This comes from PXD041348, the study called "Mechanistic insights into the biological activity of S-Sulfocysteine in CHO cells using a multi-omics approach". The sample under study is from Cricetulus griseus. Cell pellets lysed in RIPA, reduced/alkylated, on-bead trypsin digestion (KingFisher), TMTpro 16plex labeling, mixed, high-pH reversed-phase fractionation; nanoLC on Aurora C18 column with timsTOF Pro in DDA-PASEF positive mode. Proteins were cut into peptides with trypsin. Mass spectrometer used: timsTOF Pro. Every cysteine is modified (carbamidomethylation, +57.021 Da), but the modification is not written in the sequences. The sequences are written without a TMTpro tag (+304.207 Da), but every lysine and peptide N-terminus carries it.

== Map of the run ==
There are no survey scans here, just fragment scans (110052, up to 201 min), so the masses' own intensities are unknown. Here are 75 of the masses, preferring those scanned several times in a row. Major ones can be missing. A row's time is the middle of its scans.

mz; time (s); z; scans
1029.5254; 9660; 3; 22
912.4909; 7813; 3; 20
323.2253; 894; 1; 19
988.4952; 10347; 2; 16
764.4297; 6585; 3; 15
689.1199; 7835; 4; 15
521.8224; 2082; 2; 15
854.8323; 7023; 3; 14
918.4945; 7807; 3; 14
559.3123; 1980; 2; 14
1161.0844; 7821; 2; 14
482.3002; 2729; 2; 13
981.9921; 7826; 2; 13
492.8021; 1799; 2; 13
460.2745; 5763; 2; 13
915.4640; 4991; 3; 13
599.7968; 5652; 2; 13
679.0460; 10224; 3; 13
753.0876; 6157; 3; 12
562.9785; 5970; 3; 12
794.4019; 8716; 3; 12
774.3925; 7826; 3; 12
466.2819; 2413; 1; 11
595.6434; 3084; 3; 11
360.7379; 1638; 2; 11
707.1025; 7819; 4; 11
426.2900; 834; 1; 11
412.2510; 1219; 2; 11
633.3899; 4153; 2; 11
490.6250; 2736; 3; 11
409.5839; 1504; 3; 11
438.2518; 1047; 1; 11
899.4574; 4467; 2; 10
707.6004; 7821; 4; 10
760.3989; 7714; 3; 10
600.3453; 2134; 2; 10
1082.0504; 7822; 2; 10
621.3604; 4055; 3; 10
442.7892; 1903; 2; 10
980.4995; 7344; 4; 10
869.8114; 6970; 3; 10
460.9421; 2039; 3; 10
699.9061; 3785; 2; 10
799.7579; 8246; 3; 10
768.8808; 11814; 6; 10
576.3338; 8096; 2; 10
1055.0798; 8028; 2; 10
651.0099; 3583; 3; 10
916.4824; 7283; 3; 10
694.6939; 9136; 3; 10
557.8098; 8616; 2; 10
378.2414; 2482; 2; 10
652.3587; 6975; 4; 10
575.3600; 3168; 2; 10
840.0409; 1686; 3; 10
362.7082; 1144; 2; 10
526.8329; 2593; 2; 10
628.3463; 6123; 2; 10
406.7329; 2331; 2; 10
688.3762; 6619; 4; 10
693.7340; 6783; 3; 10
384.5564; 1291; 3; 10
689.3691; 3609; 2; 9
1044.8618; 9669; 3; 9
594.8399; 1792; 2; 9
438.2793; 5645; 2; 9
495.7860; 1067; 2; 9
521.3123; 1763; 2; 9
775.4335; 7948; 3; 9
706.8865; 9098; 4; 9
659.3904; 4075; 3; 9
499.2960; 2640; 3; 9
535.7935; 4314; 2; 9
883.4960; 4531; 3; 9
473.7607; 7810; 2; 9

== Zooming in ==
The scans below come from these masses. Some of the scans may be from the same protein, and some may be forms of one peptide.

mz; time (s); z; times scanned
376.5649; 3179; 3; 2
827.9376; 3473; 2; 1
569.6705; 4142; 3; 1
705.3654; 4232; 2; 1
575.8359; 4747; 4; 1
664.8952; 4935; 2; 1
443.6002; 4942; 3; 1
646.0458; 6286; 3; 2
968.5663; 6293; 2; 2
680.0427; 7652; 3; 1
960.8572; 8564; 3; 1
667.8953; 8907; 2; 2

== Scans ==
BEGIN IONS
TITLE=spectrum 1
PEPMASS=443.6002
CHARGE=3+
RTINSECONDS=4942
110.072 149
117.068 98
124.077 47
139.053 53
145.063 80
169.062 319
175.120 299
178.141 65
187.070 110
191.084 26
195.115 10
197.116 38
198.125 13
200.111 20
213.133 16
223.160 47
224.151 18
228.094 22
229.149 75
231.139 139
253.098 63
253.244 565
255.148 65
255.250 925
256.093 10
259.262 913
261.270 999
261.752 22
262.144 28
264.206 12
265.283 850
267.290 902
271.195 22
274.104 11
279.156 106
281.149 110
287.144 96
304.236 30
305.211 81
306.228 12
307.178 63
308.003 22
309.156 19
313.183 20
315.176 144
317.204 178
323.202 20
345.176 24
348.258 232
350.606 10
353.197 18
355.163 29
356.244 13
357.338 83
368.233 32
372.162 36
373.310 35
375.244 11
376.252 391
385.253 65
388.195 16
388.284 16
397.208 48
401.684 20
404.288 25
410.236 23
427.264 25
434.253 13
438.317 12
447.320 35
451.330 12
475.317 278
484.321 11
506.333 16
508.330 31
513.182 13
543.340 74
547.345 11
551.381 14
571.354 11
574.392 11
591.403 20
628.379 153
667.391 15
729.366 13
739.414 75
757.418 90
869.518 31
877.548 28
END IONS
Best hit: AVPEGSVIPR
ID confidence: almost certain, 99%
Competing matches: nothing close
Protein: Nicotinamide phosphoribosyltransferase (H671_5g14874, A0A061I092)
Matched peaks: y1 175.120, y2-NH3 255.148, tag ion 305.211, a1 348.258, y3-NH3 368.233, b1 376.252, y3 385.253, a2 447.320, b2 475.317, y4 484.321, y5 571.354, y6 628.379, y7-H2O 739.414, y7 757.418

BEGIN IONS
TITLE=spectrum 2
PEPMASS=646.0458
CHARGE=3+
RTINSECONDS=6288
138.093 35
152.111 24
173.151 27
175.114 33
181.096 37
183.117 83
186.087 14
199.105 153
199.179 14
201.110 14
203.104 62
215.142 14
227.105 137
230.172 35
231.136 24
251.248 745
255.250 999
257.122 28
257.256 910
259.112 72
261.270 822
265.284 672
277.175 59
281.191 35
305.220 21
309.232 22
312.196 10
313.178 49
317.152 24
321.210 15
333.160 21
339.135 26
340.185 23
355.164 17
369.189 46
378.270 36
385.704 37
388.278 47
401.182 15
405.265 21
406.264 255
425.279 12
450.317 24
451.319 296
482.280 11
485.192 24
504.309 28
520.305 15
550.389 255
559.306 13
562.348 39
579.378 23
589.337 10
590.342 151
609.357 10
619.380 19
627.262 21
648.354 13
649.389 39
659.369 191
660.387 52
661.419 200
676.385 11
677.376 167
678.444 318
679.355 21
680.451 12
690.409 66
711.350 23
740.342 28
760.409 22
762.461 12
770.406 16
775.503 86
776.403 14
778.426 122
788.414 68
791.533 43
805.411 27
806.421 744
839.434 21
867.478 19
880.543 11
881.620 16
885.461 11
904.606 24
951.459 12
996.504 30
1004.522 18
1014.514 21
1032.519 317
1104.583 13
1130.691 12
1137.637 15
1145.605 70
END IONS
Best hit: TPSSEPELIQVK
ID confidence: almost certain, 99%
Competing matches: nothing close
Protein: Amino acid transporter (Slc1a5, A0A3L7H4J3)
Matched peaks: int. PEL 340.185, a1 378.270, b1 406.264, y1 451.319, y2 550.389, a3 562.348, b3 590.342, int. PSSEPE 627.262, b4-H2O 659.369, y3-NH3 661.419, b4 677.376, y3 678.444, a5 778.426, b5-H2O 788.414, y4 791.533, b5 806.421, b6-H2O 885.461, y5 904.606, a7 1004.522, b7-H2O 1014.514, b7 1032.519, y7 1130.691, b8 1145.605

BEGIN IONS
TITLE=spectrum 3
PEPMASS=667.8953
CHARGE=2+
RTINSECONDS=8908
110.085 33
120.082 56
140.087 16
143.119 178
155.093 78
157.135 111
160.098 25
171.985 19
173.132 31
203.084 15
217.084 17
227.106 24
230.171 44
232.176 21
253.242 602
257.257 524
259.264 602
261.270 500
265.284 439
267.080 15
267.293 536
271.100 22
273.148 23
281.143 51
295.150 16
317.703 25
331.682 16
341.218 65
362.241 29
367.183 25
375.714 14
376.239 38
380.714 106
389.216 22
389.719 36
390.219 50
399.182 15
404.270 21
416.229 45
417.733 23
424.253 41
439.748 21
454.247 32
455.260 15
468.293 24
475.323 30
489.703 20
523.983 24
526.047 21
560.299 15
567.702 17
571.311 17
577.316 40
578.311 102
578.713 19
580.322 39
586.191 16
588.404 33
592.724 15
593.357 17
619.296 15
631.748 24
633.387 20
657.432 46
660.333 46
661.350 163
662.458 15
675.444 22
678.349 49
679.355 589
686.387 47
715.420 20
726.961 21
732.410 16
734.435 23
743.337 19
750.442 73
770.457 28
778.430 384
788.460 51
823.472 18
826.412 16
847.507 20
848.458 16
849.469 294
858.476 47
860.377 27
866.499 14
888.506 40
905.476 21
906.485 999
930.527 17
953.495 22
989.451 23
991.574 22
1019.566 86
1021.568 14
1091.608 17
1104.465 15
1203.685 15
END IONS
Best hit: GTDTVAGIALI
ID confidence: almost certain, 98%
Competing matches: nothing close
Protein: Nicotinamide phosphoribosyltransferase (H671_5g14874, A0A061I092)
Matched peaks: int. VAGI 341.218, b1 362.241, b3-H2O 560.299, b3 578.311, b4-H2O 661.350, b4 679.355, b5 778.430, b6 849.469, b7 906.485, a8 991.574, b8 1019.566, b10 1203.685

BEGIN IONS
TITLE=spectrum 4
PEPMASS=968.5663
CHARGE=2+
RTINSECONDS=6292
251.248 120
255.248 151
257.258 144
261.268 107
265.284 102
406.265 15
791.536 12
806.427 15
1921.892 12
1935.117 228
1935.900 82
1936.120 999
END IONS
The same neutral mass as scan 2, in a different charge state and at about the same time. Recurring here: scan 2's b1, b5 and y4.
Best hit: TPSSEPELIQVK
ID confidence: highly likely, 90%
Competing matches: nothing close
Protein: Amino acid transporter (Slc1a5, A0A3L7H4J3)
Matched peaks: b1 406.265, y4 791.536, b5 806.427, prec 1936.120

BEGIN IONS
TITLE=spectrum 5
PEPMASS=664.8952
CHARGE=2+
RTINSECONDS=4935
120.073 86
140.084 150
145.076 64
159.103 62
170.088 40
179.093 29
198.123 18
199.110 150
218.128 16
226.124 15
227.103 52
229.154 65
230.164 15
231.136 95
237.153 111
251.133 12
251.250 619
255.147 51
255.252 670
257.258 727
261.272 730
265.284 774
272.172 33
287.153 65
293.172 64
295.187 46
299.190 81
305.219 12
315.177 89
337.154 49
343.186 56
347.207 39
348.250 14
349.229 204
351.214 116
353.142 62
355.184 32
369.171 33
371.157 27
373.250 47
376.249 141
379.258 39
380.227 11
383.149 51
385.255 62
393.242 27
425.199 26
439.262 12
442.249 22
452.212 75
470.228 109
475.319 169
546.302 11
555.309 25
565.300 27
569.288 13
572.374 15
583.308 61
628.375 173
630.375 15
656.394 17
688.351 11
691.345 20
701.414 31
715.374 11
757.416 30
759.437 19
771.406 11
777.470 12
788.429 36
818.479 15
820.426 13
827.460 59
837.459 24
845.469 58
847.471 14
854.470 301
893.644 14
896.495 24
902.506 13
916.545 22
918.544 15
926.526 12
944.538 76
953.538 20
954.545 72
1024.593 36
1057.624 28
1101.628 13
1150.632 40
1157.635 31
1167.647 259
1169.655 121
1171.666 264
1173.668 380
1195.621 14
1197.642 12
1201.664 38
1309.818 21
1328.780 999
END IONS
Same neutral mass as scan 1, at another charge and at about the same time. Shared peaks include scan 1's b1, b2, y3, y6 and y7.
Best hit: AVPEGSVIPR
ID confidence: highly likely, 90%
Competing matches: nothing close
Protein: Nicotinamide phosphoribosyltransferase (H671_5g14874, A0A061I092)
Matched peaks: y2-NH3 255.147, y2 272.172, a1 348.250, b1 376.249, y3 385.255, b2 475.319, b3 572.374, y6 628.375, b4 701.414, y7 757.416, b6-H2O 827.460, b6 845.469, y8 854.470, a7 916.545, b7-H2O 926.526, b7 944.538, y9 953.538, b8 1057.624, prec 1328.780

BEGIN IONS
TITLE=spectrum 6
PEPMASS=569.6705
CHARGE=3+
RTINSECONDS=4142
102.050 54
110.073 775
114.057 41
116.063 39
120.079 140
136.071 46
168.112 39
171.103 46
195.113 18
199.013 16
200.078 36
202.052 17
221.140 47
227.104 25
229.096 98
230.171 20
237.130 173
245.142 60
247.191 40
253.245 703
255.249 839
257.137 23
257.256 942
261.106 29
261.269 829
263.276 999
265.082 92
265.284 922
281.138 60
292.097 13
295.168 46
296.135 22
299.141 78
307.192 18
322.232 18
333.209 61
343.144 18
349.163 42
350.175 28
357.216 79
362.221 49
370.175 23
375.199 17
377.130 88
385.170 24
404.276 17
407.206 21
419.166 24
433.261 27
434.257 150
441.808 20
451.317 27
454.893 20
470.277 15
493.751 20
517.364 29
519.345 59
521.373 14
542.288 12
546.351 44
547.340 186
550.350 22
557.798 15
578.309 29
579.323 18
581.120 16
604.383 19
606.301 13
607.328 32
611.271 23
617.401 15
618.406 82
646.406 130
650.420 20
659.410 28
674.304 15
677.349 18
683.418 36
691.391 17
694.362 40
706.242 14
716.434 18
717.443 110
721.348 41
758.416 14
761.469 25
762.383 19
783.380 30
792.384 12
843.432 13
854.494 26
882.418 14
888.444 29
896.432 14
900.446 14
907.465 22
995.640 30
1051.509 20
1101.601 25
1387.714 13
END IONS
Best hit: ELVAHSDTVK
ID confidence: less likely, 35%
Competing matches: nothing close
Protein: DENN domain-containing protein 3 (A0A8C2LQE6), if the peptide is right
Matched peaks: Imm-H 110.073, b1 434.257, y1 451.317, a2 519.345, b2 547.340, a3 618.406, b3 646.406, b4 717.443, b5 854.494

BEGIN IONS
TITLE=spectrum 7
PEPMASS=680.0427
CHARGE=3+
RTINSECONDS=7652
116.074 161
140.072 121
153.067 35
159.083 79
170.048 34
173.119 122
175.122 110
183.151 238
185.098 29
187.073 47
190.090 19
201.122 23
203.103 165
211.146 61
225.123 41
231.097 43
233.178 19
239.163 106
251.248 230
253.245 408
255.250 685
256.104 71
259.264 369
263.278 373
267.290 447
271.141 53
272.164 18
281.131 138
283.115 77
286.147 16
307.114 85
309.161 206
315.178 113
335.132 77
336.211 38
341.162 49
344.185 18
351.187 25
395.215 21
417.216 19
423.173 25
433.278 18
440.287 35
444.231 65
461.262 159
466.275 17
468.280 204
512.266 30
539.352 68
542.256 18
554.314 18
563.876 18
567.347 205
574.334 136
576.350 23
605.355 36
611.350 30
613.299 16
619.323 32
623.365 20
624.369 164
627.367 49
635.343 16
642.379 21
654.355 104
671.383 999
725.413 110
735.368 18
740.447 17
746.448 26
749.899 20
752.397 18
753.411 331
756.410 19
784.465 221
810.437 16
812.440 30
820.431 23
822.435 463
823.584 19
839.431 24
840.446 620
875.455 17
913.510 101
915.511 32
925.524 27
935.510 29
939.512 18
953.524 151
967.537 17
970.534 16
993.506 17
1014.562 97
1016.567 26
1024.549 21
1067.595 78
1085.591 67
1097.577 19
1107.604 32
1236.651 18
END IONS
Best hit: YVGESLATELPIGTQR
ID confidence: almost certain, 99%
Competing matches: nothing close
Protein: Germinal-center associated nuclear protein (Mcm3ap, G3H8X9)
Matched peaks: y1 175.122, int. LP-CO 183.151, int. GE 187.073, int. SL 201.122, int. TE-CO 203.103, int. LP 211.146, int. TE 231.097, y2-NH3 286.147, int. TEL 344.185, a1 440.287, b1 468.280, a2 539.352, b2 567.347, y5 574.334, b3 624.369, y6-NH3 654.355, y6 671.383, a4 725.413, b4 753.411, y7 784.465, b5-H2O 822.435, b5 840.446, y8 913.510, b6-H2O 935.510, b6 953.524, y9 1014.562, b7 1024.549, y10-H2O 1067.595, y10 1085.591, b8-H2O 1107.604, b9-H2O 1236.651

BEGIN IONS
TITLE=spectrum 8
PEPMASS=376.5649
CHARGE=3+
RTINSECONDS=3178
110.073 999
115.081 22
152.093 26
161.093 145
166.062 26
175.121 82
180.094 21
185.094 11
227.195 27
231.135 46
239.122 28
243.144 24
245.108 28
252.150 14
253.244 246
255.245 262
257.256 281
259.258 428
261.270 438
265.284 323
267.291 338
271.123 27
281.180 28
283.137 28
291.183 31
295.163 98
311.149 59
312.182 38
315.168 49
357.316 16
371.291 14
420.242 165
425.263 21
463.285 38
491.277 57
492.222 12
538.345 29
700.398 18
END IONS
Best hit: DAVIIHR
ID confidence: almost certain, 98%
Competing matches: nothing close
Protein: DENN domain-containing protein 3 (A0A8C2LQE6)
Matched peaks: Imm-H 110.073, y1 175.121, y2 312.182, b1 420.242, y3 425.263, a2 463.285, b2 491.277, y4 538.345

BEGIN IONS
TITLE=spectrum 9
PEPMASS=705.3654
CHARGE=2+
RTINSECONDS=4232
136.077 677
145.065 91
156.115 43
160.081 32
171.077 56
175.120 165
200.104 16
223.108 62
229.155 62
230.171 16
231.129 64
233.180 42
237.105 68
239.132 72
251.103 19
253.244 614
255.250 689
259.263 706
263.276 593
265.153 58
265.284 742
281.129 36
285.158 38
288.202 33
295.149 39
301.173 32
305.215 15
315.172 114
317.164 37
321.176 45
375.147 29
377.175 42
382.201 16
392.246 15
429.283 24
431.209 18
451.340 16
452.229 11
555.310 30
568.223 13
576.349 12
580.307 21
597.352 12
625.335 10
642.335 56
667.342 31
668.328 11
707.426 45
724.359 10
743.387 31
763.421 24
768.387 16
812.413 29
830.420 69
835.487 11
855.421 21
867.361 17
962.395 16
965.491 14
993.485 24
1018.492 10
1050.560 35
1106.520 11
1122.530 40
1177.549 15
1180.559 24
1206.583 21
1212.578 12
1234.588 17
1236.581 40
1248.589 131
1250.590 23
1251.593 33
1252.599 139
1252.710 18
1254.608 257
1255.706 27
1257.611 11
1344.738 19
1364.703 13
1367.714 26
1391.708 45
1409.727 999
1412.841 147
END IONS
Best hit: SYSTSYELR
ID confidence: almost certain, 99%
Competing matches: nothing close
Protein: Amino acid transporter (Slc1a5, A0A3L7H4J3)
Matched peaks: Imm-Y 136.077, y1 175.120, y2 288.202, tag ion 305.215, b1 392.246, b2 555.310, y4 580.307, b3 642.335, y5 667.342, b4 743.387, y6 768.387, b5-H2O 812.413, b5 830.420, y7 855.421, a6 965.491, b6 993.485, y8 1018.492, b7 1122.530, prec 1409.727

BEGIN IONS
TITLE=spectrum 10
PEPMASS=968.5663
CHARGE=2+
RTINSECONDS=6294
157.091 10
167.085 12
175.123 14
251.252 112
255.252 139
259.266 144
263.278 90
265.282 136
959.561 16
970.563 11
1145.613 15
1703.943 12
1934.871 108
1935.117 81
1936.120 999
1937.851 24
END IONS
Best hit: TPSSEPELIQVK
ID confidence: about even, 60%
Competing matches: nothing close
Protein: Amino acid transporter (Slc1a5, A0A3L7H4J3), if the peptide is right
Matched peaks: prec-H2O++ 959.561, b8 1145.613, prec 1936.120

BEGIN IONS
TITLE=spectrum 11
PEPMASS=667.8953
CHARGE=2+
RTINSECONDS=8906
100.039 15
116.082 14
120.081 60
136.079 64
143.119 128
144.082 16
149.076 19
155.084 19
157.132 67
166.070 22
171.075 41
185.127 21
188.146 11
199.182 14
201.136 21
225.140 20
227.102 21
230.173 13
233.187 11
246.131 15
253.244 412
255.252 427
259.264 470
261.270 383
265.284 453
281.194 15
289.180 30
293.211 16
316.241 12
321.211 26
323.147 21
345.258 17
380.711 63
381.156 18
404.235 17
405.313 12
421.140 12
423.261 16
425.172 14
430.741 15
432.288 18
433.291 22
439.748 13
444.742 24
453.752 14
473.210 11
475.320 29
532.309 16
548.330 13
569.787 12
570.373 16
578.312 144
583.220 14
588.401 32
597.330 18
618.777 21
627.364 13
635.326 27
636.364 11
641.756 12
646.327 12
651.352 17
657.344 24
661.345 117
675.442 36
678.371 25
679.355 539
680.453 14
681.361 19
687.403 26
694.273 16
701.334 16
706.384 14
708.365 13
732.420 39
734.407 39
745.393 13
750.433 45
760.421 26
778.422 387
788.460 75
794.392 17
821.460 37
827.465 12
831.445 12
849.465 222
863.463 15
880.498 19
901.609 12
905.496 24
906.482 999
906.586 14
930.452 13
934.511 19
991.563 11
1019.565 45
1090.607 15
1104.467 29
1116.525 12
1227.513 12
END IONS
Same precursor as scan 3 and at about the same time. Shared peaks include scan 3's b3, b4, b5, b6, b7 and b8.
Best hit: GTDTVAGIALI
ID confidence: almost certain, 98%
Competing matches: nothing close
Protein: Nicotinamide phosphoribosyltransferase (H671_5g14874, A0A061I092)
Matched peaks: b3 578.312, b4-H2O 661.345, b4 679.355, a5 750.433, b5-H2O 760.421, b5 778.422, a6 821.460, b6-H2O 831.445, b6 849.465, b7 906.482, b8 1019.565, b9 1090.607

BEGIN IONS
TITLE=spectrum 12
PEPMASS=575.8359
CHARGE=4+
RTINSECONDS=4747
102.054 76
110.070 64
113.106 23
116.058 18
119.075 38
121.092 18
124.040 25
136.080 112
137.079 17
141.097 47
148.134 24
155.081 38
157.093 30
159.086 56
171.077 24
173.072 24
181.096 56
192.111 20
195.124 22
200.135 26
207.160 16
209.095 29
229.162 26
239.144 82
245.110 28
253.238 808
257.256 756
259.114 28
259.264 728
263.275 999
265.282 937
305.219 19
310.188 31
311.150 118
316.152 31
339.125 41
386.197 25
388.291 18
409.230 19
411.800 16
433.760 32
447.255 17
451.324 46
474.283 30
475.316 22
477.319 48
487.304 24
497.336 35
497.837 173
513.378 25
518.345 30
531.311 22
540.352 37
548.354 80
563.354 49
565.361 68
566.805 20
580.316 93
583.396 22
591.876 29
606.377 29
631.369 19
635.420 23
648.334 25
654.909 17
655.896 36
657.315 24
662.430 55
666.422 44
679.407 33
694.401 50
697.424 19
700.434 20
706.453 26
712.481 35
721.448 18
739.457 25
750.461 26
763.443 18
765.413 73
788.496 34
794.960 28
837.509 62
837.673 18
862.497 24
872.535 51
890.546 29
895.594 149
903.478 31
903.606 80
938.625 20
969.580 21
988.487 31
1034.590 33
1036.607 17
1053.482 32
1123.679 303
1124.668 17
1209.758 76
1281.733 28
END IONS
Best hit: KSAVESVEPAENK
ID confidence: highly likely, 90%
Competing matches: nothing close
Protein: Signal recognition particle 14 kDa protein (I79_010204, G3HHU4)
Matched peaks: Imm-E 102.054, y1 451.324, b4++ 497.837, y2 565.361, y8-H2O++ 580.316, y3 694.401, b10-H2O++ 794.960, y5 862.497, b3 895.594, b5 1123.679

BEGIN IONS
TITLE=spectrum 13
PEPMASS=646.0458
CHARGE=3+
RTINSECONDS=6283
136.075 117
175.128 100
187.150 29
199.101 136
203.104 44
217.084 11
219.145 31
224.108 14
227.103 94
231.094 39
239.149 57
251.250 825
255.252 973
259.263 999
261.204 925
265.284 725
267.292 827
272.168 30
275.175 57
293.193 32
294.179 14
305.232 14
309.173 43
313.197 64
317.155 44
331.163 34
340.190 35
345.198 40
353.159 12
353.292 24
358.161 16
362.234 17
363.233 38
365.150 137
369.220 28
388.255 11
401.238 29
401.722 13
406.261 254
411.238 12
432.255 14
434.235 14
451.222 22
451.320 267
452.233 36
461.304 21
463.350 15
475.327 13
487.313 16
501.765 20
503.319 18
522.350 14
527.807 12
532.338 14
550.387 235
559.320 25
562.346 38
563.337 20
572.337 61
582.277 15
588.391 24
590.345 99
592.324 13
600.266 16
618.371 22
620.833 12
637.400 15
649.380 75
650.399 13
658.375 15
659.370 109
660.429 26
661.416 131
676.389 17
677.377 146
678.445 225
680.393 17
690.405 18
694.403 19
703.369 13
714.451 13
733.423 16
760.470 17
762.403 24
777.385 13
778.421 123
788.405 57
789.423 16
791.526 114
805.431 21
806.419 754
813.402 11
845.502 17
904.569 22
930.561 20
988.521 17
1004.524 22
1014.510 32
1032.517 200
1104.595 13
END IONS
Same precursor as scan 2 and at about the same time. The peaks in common include scan 2's b3, b4, b5, b7, y1, y2, y3 and y4.
Best hit: TPSSEPELIQVK
ID confidence: almost certain, 99%
Competing matches: nothing close
Protein: Amino acid transporter (Slc1a5, A0A3L7H4J3)
Matched peaks: b1 406.261, y1 451.320, y2 550.387, a3 562.346, b3-H2O 572.337, b3 590.345, a4 649.380, b4-H2O 659.370, y3-NH3 661.416, b4 677.377, y3 678.445, int. PELIQV 680.393, a5 778.421, b5-H2O 788.405, y4 791.526, b5 806.419, a7 1004.524, b7-H2O 1014.510, b7 1032.517

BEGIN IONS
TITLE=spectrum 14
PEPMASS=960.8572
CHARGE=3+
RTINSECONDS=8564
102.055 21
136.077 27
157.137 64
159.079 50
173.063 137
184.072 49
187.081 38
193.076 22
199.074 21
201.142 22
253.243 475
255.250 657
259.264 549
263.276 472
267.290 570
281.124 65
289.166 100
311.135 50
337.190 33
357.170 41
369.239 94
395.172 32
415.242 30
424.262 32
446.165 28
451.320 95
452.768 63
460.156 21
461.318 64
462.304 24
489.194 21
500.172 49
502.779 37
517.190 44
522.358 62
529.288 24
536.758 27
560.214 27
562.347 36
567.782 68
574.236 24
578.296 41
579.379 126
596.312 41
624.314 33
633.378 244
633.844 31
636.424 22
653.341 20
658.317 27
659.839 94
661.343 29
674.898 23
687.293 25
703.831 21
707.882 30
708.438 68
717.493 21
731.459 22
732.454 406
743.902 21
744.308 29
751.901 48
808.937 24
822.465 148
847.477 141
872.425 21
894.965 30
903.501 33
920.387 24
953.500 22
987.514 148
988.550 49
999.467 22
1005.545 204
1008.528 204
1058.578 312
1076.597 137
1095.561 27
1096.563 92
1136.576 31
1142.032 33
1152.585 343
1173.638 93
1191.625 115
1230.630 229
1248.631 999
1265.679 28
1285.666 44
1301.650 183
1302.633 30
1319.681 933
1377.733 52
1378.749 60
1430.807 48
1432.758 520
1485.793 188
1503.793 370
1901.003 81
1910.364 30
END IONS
Best hit: GVTAVDGTANGALALLGSGEDQGAK
ID confidence: almost certain, 99%
Competing matches: nothing close
Protein: Amino acid transporter (Slc1a5, A0A3L7H4J3)
Matched peaks: Imm-E 102.055, y1 451.320, y2 522.358, b3 562.347, y9-H2O++ 567.782, y3 579.379, b4 633.378, b5 732.454, y14-NH3++ 808.937, y5 822.465, b6 847.477, b8 1005.545, y7 1008.528, b9-H2O 1058.578, b9 1076.597, y8 1095.561, y9 1152.585, b11-NH3 1230.630, y10-NH3 1248.631, y10 1265.679, b12-NH3 1301.650, y11 1378.749, y12-NH3 1432.758, b14-NH3 1485.793

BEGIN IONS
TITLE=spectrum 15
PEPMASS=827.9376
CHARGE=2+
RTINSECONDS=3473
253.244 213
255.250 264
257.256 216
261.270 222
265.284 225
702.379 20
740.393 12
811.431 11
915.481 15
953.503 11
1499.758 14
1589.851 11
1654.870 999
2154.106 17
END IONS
Best hit: GPAGDAAACEK
ID confidence: highly likely, 90%
Competing matches: nothing close
Protein: Amino acid transporter (Slc1a5, A0A3L7H4J3)
Matched peaks: b5 702.379, y3 740.393, y4 811.431, b8 915.481, y6 953.503, prec 1654.870

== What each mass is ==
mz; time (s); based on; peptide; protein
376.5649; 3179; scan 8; DAVIIHR; DENN domain-containing protein 3 (A0A8C2LQE6)
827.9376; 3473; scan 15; GPAGDAAACEK; Slc1a5
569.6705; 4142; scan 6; ELVAHSDTVK (only a guess); DENN domain-containing protein 3 (A0A8C2LQE6), if the peptide is right
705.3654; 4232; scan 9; SYSTSYELR; Slc1a5
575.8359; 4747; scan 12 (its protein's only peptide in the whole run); KSAVESVEPAENK; Signal recognition particle 14 kDa protein (G3HHU4) (rests on one peptide)
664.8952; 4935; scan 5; AVPEGSVIPR; Nicotinamide phosphoribosyltransferase (A0A061I092)
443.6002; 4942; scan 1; AVPEGSVIPR; Nicotinamide phosphoribosyltransferase (A0A061I092)
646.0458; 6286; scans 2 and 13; TPSSEPELIQVK; Slc1a5
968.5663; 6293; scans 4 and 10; TPSSEPELIQVK; Slc1a5
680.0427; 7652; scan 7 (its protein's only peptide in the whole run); YVGESLATELPIGTQR; Mcm3ap (rests on one peptide)
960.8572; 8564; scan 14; GVTAVDGTANGALALLGSGEDQGAK; Slc1a5
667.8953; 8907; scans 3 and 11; GTDTVAGIALI; Nicotinamide phosphoribosyltransferase (A0A061I092)

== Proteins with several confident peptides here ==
- Scans 1, 3, 5 and 11: 2 peptides of Nicotinamide phosphoribosyltransferase (H671_5g14874, A0A061I092). These scans cover residues 145-154 and 244-254 of its 518 residues.
- Scans 2, 4, 9, 13, 14 and 15: 4 peptides of Amino acid transporter (Slc1a5, A0A3L7H4J3). These scans cover residues 12-36, 204-212, 503-514 and 538-548 of its 552 residues. Scan 10 may belong here too.